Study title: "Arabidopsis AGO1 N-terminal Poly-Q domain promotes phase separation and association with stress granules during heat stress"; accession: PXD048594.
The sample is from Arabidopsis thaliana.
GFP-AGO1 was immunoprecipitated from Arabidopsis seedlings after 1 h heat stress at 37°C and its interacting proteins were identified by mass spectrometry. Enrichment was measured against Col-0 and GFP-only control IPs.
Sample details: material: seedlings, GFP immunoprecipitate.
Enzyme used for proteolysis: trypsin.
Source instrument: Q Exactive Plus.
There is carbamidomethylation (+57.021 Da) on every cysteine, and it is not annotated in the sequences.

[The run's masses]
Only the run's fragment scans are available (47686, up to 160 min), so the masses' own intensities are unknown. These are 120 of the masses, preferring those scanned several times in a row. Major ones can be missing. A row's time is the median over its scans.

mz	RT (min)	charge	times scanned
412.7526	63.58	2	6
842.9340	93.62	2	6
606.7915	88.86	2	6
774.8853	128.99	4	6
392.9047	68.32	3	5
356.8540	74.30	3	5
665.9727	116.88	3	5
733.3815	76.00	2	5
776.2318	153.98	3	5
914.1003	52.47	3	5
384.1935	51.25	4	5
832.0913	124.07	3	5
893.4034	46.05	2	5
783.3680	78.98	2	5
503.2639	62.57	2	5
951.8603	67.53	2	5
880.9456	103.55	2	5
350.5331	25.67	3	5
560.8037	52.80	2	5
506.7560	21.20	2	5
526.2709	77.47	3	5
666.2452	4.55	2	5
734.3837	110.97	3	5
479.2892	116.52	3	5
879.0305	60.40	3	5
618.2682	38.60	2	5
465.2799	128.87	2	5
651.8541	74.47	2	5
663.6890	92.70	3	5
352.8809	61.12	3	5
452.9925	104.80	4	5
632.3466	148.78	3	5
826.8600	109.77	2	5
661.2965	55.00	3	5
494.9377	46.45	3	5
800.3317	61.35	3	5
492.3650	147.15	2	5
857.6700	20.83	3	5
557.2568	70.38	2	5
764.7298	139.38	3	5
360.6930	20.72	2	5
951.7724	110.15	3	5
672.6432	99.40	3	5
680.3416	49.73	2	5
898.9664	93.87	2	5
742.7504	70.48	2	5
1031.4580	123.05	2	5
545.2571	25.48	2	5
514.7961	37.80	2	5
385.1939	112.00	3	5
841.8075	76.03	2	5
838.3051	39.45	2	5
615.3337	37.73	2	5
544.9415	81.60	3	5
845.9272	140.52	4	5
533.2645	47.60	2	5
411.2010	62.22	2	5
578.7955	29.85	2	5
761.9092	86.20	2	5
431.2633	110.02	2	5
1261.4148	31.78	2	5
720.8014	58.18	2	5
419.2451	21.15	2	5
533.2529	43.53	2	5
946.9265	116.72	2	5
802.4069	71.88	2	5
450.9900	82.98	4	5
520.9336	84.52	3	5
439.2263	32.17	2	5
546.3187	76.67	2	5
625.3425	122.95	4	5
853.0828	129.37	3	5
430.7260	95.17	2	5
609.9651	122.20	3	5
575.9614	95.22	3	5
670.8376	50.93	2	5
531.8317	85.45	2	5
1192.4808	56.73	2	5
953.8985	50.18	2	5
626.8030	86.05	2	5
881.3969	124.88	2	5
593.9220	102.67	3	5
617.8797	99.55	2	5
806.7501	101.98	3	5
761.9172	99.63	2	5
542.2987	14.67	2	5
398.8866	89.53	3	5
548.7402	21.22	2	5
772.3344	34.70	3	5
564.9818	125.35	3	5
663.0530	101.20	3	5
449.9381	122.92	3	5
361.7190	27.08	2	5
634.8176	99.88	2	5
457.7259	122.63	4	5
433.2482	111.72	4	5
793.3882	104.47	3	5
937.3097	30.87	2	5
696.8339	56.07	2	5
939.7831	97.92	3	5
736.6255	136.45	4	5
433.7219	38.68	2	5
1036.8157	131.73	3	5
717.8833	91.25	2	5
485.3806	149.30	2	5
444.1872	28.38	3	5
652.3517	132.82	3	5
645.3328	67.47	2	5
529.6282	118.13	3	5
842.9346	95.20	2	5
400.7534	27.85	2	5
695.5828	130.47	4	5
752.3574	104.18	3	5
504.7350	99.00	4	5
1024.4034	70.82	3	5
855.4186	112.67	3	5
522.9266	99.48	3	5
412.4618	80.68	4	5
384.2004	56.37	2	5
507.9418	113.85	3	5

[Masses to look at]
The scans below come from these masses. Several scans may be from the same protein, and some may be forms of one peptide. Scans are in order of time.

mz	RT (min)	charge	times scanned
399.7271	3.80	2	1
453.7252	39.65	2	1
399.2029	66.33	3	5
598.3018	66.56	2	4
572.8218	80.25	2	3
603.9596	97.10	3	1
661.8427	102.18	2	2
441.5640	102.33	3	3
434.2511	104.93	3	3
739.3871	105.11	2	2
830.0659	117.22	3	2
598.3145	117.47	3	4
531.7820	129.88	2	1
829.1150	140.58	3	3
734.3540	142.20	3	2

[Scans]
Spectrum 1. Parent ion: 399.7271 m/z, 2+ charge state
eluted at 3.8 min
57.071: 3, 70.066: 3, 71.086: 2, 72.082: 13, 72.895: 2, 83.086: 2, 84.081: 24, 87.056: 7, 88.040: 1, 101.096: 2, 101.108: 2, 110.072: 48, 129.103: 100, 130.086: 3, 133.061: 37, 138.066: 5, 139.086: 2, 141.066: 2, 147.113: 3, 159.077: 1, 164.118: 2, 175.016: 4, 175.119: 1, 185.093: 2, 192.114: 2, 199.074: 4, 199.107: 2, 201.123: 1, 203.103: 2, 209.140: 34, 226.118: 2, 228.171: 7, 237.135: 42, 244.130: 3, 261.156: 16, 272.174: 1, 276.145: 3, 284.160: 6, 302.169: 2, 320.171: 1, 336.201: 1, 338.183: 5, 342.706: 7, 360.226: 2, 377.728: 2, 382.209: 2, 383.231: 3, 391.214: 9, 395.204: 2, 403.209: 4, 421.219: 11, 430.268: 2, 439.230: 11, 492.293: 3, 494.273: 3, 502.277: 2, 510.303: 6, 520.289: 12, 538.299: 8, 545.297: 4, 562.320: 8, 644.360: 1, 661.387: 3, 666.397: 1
Match: HVTTVKN
Chance of being right: 99%
Protein: V-type proton ATPase subunit G1 (VHA-G1, O82628)
Labelled peaks:
m/z 110.07: Imm-H
m/z 237.14: b(2)+
m/z 133.06: y(1)+
m/z 209.14: a(2)+
m/z 84.08: Imm-K-NH3
m/z 261.16: y(2)+
m/z 72.08: Imm-V
m/z 520.29: b(5)-H2O+
m/z 439.23: b(4)+
m/z 421.22: b(4)-H2O+
m/z 391.21: prec-NH3++
m/z 562.32: y(5)+
m/z 538.30: b(5)+
m/z 87.06: Imm-N
m/z 228.17: int VK
m/z 510.30: a(5)+
m/z 284.16: int VTT-H2O
m/z 338.18: b(3)+
m/z 545.30: y(5)-NH3+
m/z 244.13: y(2)-NH3+
m/z 661.39: y(6)+
m/z 101.11: Imm-K
m/z 185.09: int TT-H2O
m/z 360.23: y(3)+
m/z 302.17: int VTT
m/z 203.10: int TT
m/z 430.27: int TTVK
m/z 644.36: y(6)-NH3+
m/z 666.40: b(6)+
m/z 320.17: b(3)-H2O+
m/z 201.12: int VT

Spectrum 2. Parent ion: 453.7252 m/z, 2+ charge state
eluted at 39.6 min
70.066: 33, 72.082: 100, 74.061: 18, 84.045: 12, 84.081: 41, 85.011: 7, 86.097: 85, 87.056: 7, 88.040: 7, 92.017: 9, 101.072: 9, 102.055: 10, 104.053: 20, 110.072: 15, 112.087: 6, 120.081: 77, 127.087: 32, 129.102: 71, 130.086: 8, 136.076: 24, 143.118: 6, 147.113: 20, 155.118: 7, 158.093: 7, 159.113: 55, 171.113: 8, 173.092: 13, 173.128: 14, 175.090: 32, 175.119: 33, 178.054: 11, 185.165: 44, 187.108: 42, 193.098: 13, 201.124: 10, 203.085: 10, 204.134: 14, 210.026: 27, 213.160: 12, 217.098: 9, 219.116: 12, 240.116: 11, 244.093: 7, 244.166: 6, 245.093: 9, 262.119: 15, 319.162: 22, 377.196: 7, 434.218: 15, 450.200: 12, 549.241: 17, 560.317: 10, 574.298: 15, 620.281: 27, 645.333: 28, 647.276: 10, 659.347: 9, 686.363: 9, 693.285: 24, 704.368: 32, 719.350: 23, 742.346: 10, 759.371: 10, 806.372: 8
Match: FNAGENVR
Chance of being right: 95%
Protein: COP1-interacting protein 7 (CIP7, O80386)
Labelled peaks:
m/z 72.08: Imm-V
m/z 120.08: Imm-F
m/z 175.12: y(1)+
m/z 645.33: y(6)+
m/z 262.12: b(2)+
m/z 574.30: y(5)+
m/z 84.05: Imm-E-H2O
m/z 742.35: y(7)-NH3+
m/z 102.06: Imm-E
m/z 759.37: y(7)+
m/z 245.09: b(2)-NH3+
m/z 158.09: y(1)-NH3+
m/z 87.06: Imm-N
m/z 112.09: Imm-R-NH3

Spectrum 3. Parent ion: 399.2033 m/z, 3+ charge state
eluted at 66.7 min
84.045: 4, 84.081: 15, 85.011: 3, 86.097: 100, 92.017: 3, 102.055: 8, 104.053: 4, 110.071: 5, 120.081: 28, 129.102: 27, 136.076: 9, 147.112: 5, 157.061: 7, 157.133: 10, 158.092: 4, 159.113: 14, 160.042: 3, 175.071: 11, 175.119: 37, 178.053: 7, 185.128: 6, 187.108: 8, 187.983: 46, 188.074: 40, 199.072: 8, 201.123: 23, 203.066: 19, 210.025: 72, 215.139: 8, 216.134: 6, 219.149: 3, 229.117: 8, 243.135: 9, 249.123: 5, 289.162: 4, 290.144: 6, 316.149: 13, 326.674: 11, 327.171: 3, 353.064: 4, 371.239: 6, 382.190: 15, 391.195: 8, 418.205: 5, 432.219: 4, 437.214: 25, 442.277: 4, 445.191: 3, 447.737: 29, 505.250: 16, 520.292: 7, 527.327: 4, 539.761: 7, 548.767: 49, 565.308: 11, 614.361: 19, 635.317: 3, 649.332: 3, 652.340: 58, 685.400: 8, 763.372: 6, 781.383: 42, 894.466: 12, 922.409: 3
Match: VSDLESKFDR
Chance of being right: 99%
Protein: BAG family molecular chaperone regulator 7 (BAG7, Q9LVA0)
Labelled peaks:
m/z 86.10: Imm-L/I
m/z 652.34: y(5)+
m/z 548.77: y(9)++
m/z 781.38: y(6)+
m/z 175.12: y(1)+
m/z 447.74: y(7)++
m/z 120.08: Imm-F
m/z 437.21: y(3)+
m/z 201.12: int DL-CO
m/z 203.07: int SD
m/z 505.25: y(8)++
m/z 382.19: y(6)-H2O++
m/z 84.08: Imm-K-NH3
m/z 159.11: a(2)+
m/z 316.15: int SDL
m/z 894.47: y(7)+
m/z 565.31: y(4)+
m/z 175.07: int SD-CO
m/z 326.67: y(5)++
m/z 243.14: int LE
m/z 391.20: y(6)++
m/z 215.14: int LE-CO
m/z 229.12: int DL
m/z 102.06: Imm-E
m/z 187.11: b(2)+
m/z 539.76: y(9)-H2O++
m/z 290.14: y(2)+
m/z 216.13: int SK
m/z 763.37: y(6)-H2O+
m/z 84.05: Imm-E-H2O
m/z 158.09: y(1)-NH3+
m/z 445.19: int SDLE
m/z 635.32: y(5)-NH3+

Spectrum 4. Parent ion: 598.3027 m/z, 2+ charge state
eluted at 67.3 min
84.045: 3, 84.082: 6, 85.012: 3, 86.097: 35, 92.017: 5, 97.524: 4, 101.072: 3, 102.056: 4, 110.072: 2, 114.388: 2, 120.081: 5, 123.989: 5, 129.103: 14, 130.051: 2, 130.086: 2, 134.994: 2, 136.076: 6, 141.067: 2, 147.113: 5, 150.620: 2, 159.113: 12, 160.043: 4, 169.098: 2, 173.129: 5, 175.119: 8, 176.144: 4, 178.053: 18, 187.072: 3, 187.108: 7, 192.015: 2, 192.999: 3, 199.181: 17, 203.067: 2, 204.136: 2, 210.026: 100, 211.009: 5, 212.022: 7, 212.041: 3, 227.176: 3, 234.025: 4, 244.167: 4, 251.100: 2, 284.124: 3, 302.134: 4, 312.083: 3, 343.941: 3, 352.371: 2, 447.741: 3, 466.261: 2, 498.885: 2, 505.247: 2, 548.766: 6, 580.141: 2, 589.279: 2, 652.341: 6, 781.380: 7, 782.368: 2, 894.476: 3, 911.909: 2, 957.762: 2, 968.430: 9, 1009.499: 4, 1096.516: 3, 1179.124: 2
Same neutral mass as scan 3, in a different charge state. Recurring here: scan 3's b(2)+, y(1)+, y(5)+, y(6)+, y(7)+, y(7)++, y(8)++ and y(9)++.
Match: VSDLESKFDR
Chance of being right: 99%
Protein: BAG family molecular chaperone regulator 7 (BAG7, Q9LVA0)
Labelled peaks:
m/z 86.10: Imm-L/I
m/z 159.11: a(2)+
m/z 175.12: y(1)+
m/z 781.38: y(6)+
m/z 187.11: b(2)+
m/z 84.08: Imm-K-NH3
m/z 652.34: y(5)+
m/z 548.77: y(9)++
m/z 120.08: Imm-F
m/z 1009.50: y(8)+
m/z 302.13: b(3)+
m/z 102.06: Imm-E
m/z 1096.52: y(9)+
m/z 894.48: y(7)+
m/z 284.12: b(3)-H2O+
m/z 84.05: Imm-E-H2O
m/z 447.74: y(7)++
m/z 169.10: b(2)-H2O+
m/z 505.25: y(8)++

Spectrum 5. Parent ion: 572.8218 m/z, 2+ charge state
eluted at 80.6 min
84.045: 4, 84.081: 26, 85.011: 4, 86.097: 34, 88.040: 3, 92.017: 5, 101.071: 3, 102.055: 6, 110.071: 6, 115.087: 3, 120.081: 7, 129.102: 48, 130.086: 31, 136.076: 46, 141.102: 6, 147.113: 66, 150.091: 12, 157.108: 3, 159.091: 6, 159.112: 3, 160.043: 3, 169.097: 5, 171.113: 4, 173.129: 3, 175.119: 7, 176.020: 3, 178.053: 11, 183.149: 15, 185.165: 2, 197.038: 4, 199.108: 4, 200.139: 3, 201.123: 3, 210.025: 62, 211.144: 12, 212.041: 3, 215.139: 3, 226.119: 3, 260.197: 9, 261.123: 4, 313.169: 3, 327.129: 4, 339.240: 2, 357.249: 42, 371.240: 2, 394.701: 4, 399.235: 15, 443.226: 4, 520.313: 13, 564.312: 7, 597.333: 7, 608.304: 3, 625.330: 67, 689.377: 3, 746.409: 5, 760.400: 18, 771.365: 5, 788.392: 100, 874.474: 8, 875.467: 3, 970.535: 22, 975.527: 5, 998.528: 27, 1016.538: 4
Match: RLEPEYPLK
Chance of being right: 99%
Protein: BAG family molecular chaperone regulator 7 (BAG7, Q9LVA0)
Labelled peaks:
m/z 788.39: b(6)+
m/z 625.33: b(5)+
m/z 147.11: y(1)+
m/z 129.10: y(1)-H2O+
m/z 136.08: Imm-Y
m/z 357.25: y(3)+
m/z 86.10: Imm-L/I
m/z 130.09: y(1)-NH3+
m/z 998.53: b(8)+
m/z 84.08: Imm-K-NH3
m/z 970.54: a(8)+
m/z 760.40: a(6)+
m/z 183.15: int PL-CO
m/z 399.24: b(3)+
m/z 520.31: y(4)+
m/z 211.14: int PL
m/z 260.20: y(2)+
m/z 597.33: a(5)+
m/z 564.31: prec-NH3++
m/z 102.06: Imm-E
m/z 746.41: y(6)+
m/z 771.37: b(6)-NH3+
m/z 394.70: b(6)++
m/z 84.05: Imm-E-H2O
m/z 443.23: b(7)++
m/z 261.12: int YP
m/z 313.17: b(5)++
m/z 608.30: b(5)-NH3+
m/z 371.24: a(3)+
m/z 339.24: y(3)-H2O+

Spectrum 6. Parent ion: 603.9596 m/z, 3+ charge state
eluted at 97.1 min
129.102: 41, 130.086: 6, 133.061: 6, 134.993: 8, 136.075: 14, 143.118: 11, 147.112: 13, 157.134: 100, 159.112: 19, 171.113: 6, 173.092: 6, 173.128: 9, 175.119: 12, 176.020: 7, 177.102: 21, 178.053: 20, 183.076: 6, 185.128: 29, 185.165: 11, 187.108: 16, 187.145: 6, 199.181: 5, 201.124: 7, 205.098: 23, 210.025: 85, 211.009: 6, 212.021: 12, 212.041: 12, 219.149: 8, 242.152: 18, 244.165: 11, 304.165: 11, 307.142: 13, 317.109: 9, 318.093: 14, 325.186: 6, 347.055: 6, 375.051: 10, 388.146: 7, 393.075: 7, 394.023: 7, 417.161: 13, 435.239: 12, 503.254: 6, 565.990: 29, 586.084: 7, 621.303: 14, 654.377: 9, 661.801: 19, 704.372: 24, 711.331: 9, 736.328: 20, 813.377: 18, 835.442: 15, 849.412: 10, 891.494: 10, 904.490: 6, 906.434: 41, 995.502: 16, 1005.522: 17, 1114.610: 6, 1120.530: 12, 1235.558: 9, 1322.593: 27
Match: AIGFVSDDVGLDADKCK
Chance of being right: 99%
Protein: S-adenosylmethionine synthase 1 (SAM1, P23686)
Labelled peaks:
m/z 157.13: a(2)+
m/z 906.43: y(8)+
m/z 129.10: y(1)-H2O+
m/z 185.13: b(2)+
m/z 1322.59: y(12)+
m/z 736.33: y(6)+
m/z 661.80: y(12)++
m/z 813.38: y(15)++
m/z 242.15: b(3)+
m/z 318.09: int SDD
m/z 621.30: y(5)+
m/z 147.11: y(1)+
m/z 307.14: y(2)+
m/z 417.16: int VSDD
m/z 435.24: y(3)+
m/z 1120.53: y(10)+
m/z 304.17: int GFV
m/z 849.41: y(7)+
m/z 1235.56: y(11)+
m/z 711.33: y(13)++
m/z 130.09: y(1)-NH3+
m/z 503.25: y(9)++

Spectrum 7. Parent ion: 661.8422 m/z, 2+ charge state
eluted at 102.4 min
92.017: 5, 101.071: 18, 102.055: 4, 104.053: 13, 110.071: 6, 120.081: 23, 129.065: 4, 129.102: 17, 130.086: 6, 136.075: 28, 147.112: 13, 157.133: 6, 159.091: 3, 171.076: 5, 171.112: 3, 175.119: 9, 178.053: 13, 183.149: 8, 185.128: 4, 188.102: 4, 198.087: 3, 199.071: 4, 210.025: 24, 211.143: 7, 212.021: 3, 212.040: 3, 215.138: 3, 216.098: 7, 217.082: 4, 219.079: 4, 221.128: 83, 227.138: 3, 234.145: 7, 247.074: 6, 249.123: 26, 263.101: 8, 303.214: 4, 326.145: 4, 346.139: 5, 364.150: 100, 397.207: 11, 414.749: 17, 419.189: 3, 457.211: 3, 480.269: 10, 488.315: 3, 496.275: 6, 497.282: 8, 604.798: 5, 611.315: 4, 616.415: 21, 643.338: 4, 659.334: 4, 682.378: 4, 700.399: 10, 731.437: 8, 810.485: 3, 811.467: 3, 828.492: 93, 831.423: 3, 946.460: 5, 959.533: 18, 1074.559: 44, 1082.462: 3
Match: TFDMPDSLIRK
Chance of being right: 99%
Protein: BAG family molecular chaperone regulator 7 (BAG7, Q9LVA0)
Labelled peaks:
m/z 364.15: b(3)+
m/z 828.49: y(7)+
m/z 221.13: a(2)+
m/z 1074.56: y(9)+
m/z 249.12: b(2)+
m/z 120.08: Imm-F
m/z 616.42: y(5)+
m/z 959.53: y(8)+
m/z 129.10: y(1)-H2O+
m/z 414.75: y(7)++
m/z 147.11: y(1)+
m/z 104.05: Imm-M
m/z 480.27: y(8)++
m/z 731.44: y(6)+
m/z 263.10: int FD
m/z 130.09: y(1)-NH3+
m/z 247.07: int DM
m/z 346.14: b(3)-H2O+
m/z 219.08: int DM-CO
m/z 303.21: y(2)+
m/z 611.32: y(10)++
m/z 811.47: y(7)-NH3+
m/z 810.49: y(7)-H2O+

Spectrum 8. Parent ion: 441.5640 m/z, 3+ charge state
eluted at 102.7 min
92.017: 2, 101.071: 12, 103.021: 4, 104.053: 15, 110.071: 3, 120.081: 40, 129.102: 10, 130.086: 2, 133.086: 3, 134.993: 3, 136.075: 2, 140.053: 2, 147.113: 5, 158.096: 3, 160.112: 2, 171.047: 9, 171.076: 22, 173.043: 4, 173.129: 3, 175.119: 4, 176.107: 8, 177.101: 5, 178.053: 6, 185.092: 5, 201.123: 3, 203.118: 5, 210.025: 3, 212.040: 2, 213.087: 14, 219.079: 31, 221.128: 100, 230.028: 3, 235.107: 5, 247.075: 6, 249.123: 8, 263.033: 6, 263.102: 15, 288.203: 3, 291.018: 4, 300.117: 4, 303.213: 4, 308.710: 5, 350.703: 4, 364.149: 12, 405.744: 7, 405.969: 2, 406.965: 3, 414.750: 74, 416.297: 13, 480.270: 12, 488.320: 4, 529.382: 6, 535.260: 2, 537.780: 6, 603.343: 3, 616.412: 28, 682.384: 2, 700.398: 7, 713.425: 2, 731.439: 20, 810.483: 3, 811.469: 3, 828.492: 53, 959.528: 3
The same neutral mass as scan 7, in a different charge state and at about the same time. Recurring here: that scan's y(1)+, y(2)+, y(5)+, y(6)+, y(7)+, y(7)++, y(8)+ and y(8)++.
Match: TFDMPDSLIRK
Chance of being right: 99%
Protein: BAG family molecular chaperone regulator 7 (BAG7, Q9LVA0)
Labelled peaks:
m/z 221.13: a(2)+
m/z 414.75: y(7)++
m/z 828.49: y(7)+
m/z 120.08: Imm-F
m/z 219.08: int DM-CO
m/z 616.41: y(5)+
m/z 731.44: y(6)+
m/z 104.05: Imm-M
m/z 263.10: int FD
m/z 213.09: int PD
m/z 416.30: y(3)+
m/z 364.15: b(3)+
m/z 480.27: y(8)++
m/z 129.10: y(1)-H2O+
m/z 249.12: b(2)+
m/z 405.74: y(7)-H2O++
m/z 529.38: y(4)+
m/z 247.08: int DM
m/z 537.78: y(9)++
m/z 185.09: int PD-CO
m/z 235.11: int FD-CO
m/z 308.71: y(5)++
m/z 147.11: y(1)+
m/z 303.21: y(2)+
m/z 300.12: int PDS
m/z 173.13: int SL-CO
m/z 810.48: y(7)-H2O+
m/z 201.12: int SL
m/z 959.53: y(8)+
m/z 811.47: y(7)-NH3+
m/z 682.38: int PDSLIR
m/z 713.43: y(6)-H2O+
m/z 130.09: y(1)-NH3+

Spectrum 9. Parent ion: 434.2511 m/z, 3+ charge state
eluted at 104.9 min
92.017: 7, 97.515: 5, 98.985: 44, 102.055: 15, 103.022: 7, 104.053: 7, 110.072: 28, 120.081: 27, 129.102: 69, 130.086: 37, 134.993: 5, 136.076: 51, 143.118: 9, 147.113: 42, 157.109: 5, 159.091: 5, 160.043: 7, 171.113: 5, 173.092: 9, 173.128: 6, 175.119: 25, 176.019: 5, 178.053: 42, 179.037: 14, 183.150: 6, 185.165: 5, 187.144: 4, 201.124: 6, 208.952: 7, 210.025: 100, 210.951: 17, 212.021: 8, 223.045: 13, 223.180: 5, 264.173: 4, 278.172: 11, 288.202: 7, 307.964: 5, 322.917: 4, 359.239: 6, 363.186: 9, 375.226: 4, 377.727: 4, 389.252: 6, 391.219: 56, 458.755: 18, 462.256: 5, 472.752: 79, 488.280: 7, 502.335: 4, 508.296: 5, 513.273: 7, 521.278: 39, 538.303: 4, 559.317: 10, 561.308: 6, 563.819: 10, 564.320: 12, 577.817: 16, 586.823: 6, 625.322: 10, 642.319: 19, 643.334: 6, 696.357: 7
Compared with scan 5, this peptide measures about 156.10 Da heavier. Recurring here: scan 5's y(1)+. Moved by the same mass, divided by the ion's charge: scan 5's b(5)++ to 391.22 (b(6)++ here), b(6)++ to 472.75 (b(7)++ here), b(7)++ to 521.28 (b(8)++ here).
Match: RRLEPEYPLK
Chance of being right: 98%
Protein: BAG family molecular chaperone regulator 7 (BAG7, Q9LVA0)
Labelled peaks:
m/z 472.75: b(7)++
m/z 129.10: y(1)-H2O+
m/z 391.22: b(6)++
m/z 136.08: Imm-Y
m/z 147.11: y(1)+
m/z 521.28: b(8)++
m/z 130.09: y(1)-NH3+
m/z 577.82: b(9)++
m/z 102.06: Imm-E
m/z 564.32: y(9)-H2O++ isotope
m/z 278.17: b(4)++
m/z 563.82: y(9)-H2O++
m/z 157.11: b(2)++

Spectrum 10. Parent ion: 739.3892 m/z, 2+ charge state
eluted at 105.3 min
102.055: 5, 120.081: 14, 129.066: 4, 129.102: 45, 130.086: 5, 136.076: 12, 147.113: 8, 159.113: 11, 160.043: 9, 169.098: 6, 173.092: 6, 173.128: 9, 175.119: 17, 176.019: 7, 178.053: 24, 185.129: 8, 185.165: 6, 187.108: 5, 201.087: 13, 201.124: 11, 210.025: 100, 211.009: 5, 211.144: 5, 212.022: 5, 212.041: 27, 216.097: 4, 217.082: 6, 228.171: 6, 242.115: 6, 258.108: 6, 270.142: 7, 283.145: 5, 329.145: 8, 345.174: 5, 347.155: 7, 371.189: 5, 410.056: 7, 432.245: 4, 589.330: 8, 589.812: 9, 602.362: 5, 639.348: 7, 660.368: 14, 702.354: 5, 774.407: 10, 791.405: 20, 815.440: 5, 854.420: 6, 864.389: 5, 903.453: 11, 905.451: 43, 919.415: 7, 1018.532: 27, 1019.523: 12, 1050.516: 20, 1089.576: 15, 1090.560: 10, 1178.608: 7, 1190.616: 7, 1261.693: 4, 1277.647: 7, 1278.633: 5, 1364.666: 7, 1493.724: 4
Match: ISSTALNMASEVVR
Chance of being right: 99%
Protein: COP1-interacting protein 7 (CIP7, O80386)
Labelled peaks:
m/z 905.45: y(8)+
m/z 1018.53: y(9)+
m/z 791.41: y(7)+
m/z 175.12: y(1)+
m/z 1089.58: y(10)+
m/z 660.37: y(6)+
m/z 201.12: b(2)+
m/z 173.13: a(2)+
m/z 589.33: y(5)+
m/z 1190.62: y(11)+
m/z 1277.65: y(12)+
m/z 347.16: int SSTA
m/z 270.14: b(3)-H2O+
m/z 1364.67: y(13)+
m/z 102.06: Imm-E
m/z 371.19: b(4)-H2O+
Another precursor seems to contribute: AEVKFEGDTLVNR, charge 2, m/z 739.39; its peaks: b(2)+ 201.09, y(5)+ 602.36, y(7)+ 774.41, y(8)+ 903.45, y(9)+ 1050.52, y(10)+ 1178.61

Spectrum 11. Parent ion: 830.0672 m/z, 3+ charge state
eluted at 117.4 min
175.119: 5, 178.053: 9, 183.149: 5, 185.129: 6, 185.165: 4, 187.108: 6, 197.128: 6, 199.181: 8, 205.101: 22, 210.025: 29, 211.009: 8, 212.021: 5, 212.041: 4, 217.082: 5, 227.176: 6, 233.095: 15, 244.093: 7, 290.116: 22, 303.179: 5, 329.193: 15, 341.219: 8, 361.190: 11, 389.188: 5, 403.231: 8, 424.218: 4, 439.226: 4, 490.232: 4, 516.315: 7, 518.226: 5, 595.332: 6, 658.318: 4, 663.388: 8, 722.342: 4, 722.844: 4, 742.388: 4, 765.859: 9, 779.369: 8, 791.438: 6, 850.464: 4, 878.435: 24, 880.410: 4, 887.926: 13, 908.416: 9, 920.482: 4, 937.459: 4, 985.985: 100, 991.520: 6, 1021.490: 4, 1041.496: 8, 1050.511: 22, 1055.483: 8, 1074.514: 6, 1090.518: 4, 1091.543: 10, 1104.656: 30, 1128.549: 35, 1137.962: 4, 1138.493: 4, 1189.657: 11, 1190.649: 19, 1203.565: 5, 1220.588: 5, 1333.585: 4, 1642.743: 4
Match: TMGVEPVIMSAGELESDRAGEPGR
Chance of being right: 99%
Protein: Ribulose bisphosphate carboxylase/oxygenase activase, chloroplastic (At1g73110, A0A5S9WTY3)
Labelled peaks:
m/z 985.99: y(19)++
m/z 1128.55: y(22)++
m/z 1050.51: y(20)++
m/z 290.12: b(3)+
m/z 205.10: a(2)+
m/z 329.19: y(3)+
m/z 233.10: b(2)+
m/z 887.93: y(17)++
m/z 361.19: a(4)+
m/z 765.86: y(15)++
m/z 1041.50: y(20)-H2O++
m/z 1055.48: y(10)-H2O+
m/z 197.13: int PV
m/z 217.08: int ES
m/z 389.19: b(4)+
m/z 518.23: b(5)+
m/z 175.12: y(1)+
m/z 937.46: y(18)++
m/z 490.23: a(5)+
m/z 722.84: y(14)++ isotope
m/z 742.39: y(7)+
m/z 722.34: y(14)++
m/z 658.32: y(12)++

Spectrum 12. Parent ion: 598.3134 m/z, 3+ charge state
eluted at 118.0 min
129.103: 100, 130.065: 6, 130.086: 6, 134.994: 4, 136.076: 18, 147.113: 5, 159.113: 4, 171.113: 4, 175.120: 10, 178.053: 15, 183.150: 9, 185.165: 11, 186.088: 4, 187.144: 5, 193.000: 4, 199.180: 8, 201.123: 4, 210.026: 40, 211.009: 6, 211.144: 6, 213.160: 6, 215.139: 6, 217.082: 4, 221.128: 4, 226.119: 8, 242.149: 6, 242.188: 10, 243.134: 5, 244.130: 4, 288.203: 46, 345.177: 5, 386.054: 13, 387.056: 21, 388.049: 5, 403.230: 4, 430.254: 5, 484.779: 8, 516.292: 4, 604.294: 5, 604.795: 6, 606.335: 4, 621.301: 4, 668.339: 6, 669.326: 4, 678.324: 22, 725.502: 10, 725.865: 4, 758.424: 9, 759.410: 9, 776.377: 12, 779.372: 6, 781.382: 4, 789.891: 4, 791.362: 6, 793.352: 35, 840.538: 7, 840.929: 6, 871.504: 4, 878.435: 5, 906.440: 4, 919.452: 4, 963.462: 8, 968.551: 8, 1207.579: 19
Match: IKTDKPFGIN[Deamidated]GSMDLR
Chance of being right: 99%
Protein: Photosystem II 10 kDa polypeptide, chloroplastic (PSBR, P27202)
Labelled peaks:
m/z 288.20: y(2)+
m/z 793.35: y(7)+
m/z 678.32: y(6)+
m/z 1207.58: y(11)+
m/z 776.38: y(14)++
m/z 175.12: y(1)+
m/z 242.19: b(2)+
m/z 963.46: y(9)+
m/z 668.34: y(12)++
m/z 604.80: y(11)++ isotope
m/z 604.29: y(11)++
m/z 345.18: int KTD
m/z 403.23: y(3)+
m/z 906.44: y(8)+
m/z 621.30: y(5)+

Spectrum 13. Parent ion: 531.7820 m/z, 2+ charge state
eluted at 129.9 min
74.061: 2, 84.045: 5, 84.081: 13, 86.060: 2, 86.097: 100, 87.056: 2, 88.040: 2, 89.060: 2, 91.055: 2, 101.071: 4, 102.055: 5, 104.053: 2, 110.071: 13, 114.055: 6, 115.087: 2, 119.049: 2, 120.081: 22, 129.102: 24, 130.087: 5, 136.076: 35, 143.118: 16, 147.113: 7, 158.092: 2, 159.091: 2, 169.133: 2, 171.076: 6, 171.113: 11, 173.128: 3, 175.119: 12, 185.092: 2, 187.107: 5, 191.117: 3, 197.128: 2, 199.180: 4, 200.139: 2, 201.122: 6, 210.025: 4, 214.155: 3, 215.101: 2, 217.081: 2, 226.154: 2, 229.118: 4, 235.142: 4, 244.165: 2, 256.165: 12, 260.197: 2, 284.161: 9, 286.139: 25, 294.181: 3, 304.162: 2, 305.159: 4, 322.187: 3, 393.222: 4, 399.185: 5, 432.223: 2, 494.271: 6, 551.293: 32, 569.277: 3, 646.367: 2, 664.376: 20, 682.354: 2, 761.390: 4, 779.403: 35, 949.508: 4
Match: [Acetyl]-AGLDLGTAFR
Chance of being right: 99%
Protein: AT-hook motif nuclear-localized protein 23 (AHL23, O23620)
Labelled peaks:
m/z 86.10: Imm-L/I
m/z 779.40: y(7)+
m/z 551.29: y(5)+
m/z 286.14: int GLD
m/z 120.08: Imm-F
m/z 664.38: y(6)+
m/z 143.12: int GL-CO
m/z 175.12: y(1)+
m/z 256.17: a(3)+
m/z 171.11: int GL
m/z 284.16: b(3)+
m/z 494.27: y(4)+
m/z 171.08: b(2)+
m/z 201.12: int LD-CO
m/z 114.06: b(1)+
m/z 399.19: b(4)+
m/z 393.22: y(3)+
m/z 949.51: y(9)+
m/z 305.16: y(2)-NH3+
m/z 229.12: int LD
m/z 761.39: y(7)-H2O+
m/z 322.19: y(2)+
m/z 88.04: Imm-D
m/z 74.06: Imm-T
m/z 646.37: y(6)-H2O+
m/z 158.09: y(1)-NH3+
m/z 86.06: a(1)+

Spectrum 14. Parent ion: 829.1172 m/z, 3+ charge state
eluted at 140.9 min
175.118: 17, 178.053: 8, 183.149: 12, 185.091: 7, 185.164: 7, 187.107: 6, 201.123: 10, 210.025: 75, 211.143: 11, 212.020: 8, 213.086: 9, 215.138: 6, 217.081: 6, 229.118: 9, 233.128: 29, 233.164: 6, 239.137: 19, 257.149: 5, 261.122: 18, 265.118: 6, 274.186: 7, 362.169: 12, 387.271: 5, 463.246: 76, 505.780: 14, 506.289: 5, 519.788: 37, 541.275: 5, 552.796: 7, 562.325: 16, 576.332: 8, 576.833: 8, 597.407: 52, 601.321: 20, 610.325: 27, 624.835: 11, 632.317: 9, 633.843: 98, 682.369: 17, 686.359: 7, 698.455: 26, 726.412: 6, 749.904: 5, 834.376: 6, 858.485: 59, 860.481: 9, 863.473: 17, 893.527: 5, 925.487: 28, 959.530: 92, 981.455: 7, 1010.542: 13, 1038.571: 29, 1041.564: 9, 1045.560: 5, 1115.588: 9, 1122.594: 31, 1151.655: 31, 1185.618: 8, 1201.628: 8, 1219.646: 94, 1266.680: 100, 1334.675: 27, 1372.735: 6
Match: [Acetyl]-TLFHRLDLIDPYTCTPLIVR
Chance of being right: 99%
Protein: BAG family molecular chaperone regulator 7 (BAG7, Q9LVA0)
Labelled peaks:
m/z 1266.68: b(10)+
m/z 633.84: b(10)++
m/z 1219.65: y(10)+
m/z 959.53: y(8)+
m/z 463.25: b(7)++
m/z 858.49: y(7)+
m/z 597.41: y(5)+
m/z 519.79: b(8)++
m/z 1151.66: b(9)+
m/z 1122.59: y(9)+
m/z 1038.57: b(8)+
m/z 233.13: int PY-CO
m/z 925.49: b(7)+
m/z 610.33: y(10)++
m/z 1334.68: y(11)+
m/z 698.46: y(6)+
m/z 601.32: y(10)-H2O++
m/z 239.14: b(2)-H2O+
m/z 261.12: int PY
m/z 175.12: y(1)+
m/z 682.37: b(11)++
m/z 183.15: int PL-CO
m/z 362.17: int PYT
m/z 624.84: b(10)-H2O++
m/z 211.14: int PL
m/z 201.12: int LD-CO
m/z 213.09: int DP
m/z 229.12: int LD
m/z 1041.56: y(17)++
m/z 576.83: b(9)++ isotope
m/z 1201.63: y(10)-H2O+
m/z 576.33: b(9)++
m/z 185.09: int DP-CO
m/z 274.19: y(2)+
m/z 552.80: y(9)-H2O++
m/z 265.12: int YT
m/z 541.28: b(4)+
m/z 257.15: b(2)+
m/z 387.27: y(3)+

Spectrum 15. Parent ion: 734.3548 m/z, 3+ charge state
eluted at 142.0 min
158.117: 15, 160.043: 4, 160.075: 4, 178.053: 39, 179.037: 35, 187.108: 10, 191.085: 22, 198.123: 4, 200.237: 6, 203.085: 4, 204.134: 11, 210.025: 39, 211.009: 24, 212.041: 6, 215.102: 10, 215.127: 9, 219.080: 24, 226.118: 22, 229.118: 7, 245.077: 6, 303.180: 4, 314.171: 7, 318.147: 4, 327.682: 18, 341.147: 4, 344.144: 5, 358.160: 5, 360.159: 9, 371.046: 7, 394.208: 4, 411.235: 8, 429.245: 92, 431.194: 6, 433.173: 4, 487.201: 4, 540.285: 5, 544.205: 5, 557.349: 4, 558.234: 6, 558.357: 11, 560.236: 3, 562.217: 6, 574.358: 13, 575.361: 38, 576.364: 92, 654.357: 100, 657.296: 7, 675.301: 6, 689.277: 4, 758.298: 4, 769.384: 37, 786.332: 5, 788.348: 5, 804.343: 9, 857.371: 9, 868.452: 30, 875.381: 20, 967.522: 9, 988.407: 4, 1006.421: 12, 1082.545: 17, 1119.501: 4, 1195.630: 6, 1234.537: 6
Match: SMVDELEAMLDVVDPQPQGK
Chance of being right: 99%
Protein: BAG family molecular chaperone regulator 7 (BAG7, Q9LVA0)
Labelled peaks:
m/z 654.36: y(6)+
m/z 429.25: y(4)+
m/z 769.38: y(7)+
m/z 868.45: y(8)+
m/z 219.08: b(2)+
m/z 191.09: a(2)+
m/z 226.12: int PQ
m/z 875.38: b(8)+
m/z 327.68: y(6)++
m/z 1082.55: y(10)+
m/z 1006.42: b(9)+
m/z 204.13: y(2)+
m/z 187.11: y(2)-NH3+
m/z 215.10: int VD
m/z 857.37: b(8)-H2O+
m/z 360.16: int MLD
m/z 804.34: b(7)+
m/z 967.52: y(9)+
m/z 215.13: y(4)++
m/z 411.24: y(4)-H2O+
m/z 229.12: int LD
m/z 314.17: int LEA
m/z 657.30: b(6)-H2O+
m/z 1234.54: b(11)+
m/z 675.30: b(6)+
m/z 1195.63: y(11)+
m/z 562.22: b(5)+
m/z 431.19: int AMLD
m/z 245.08: int DE
m/z 544.21: b(5)-H2O+
m/z 786.33: b(7)-H2O+
m/z 344.14: int VDE
m/z 358.16: int DEL
m/z 318.15: b(3)+
m/z 988.41: b(9)-H2O+
m/z 487.20: int DELE
m/z 198.12: int PQ-CO
m/z 341.15: int DPQ
m/z 203.09: int AM
m/z 1119.50: b(10)+
m/z 433.17: b(4)+

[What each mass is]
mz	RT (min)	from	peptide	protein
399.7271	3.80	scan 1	HVTTVKN	VHA-G1
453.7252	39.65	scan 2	FNAGENVR	CIP7
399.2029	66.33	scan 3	VSDLESKFDR	BAG7
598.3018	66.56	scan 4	VSDLESKFDR	BAG7
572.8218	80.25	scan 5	RLEPEYPLK	BAG7
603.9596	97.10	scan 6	AIGFVSDDVGLDADKCK	SAM1
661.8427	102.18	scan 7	TFDMPDSLIRK	BAG7
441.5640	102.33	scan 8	TFDMPDSLIRK	BAG7
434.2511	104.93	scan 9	RRLEPEYPLK	BAG7
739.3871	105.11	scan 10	ISSTALNMASEVVR	CIP7
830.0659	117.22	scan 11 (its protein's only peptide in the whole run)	TMGVEPVIMSAGELESDRAGEPGR	Ribulose bisphosphate carboxylase/oxygenase activase, chloroplastic (A0A5S9WTY3) (rests on one peptide)
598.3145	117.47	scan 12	IKTDKPFGIN[Deamidated]GSMDLR	PSBR
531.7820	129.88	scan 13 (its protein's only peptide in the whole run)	[Acetyl]-AGLDLGTAFR	AHL23 (rests on one peptide)
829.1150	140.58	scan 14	[Acetyl]-TLFHRLDLIDPYTCTPLIVR	BAG7
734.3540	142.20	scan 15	SMVDELEAMLDVVDPQPQGK	BAG7

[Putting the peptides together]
- Scans 2 and 10: 2 peptides of COP1-interacting protein 7 (CIP7, O80386). These scans cover residues 485-498 and 526-533 of its 1058 residues.
- Scans 3, 4, 5, 7, 8, 9, 14 and 15: 6 peptides of BAG family molecular chaperone regulator 7 (BAG7, Q9LVA0). These scans cover residues 2-21, 81-90, 96-105, 391-410 and 418-428 of its 446 residues.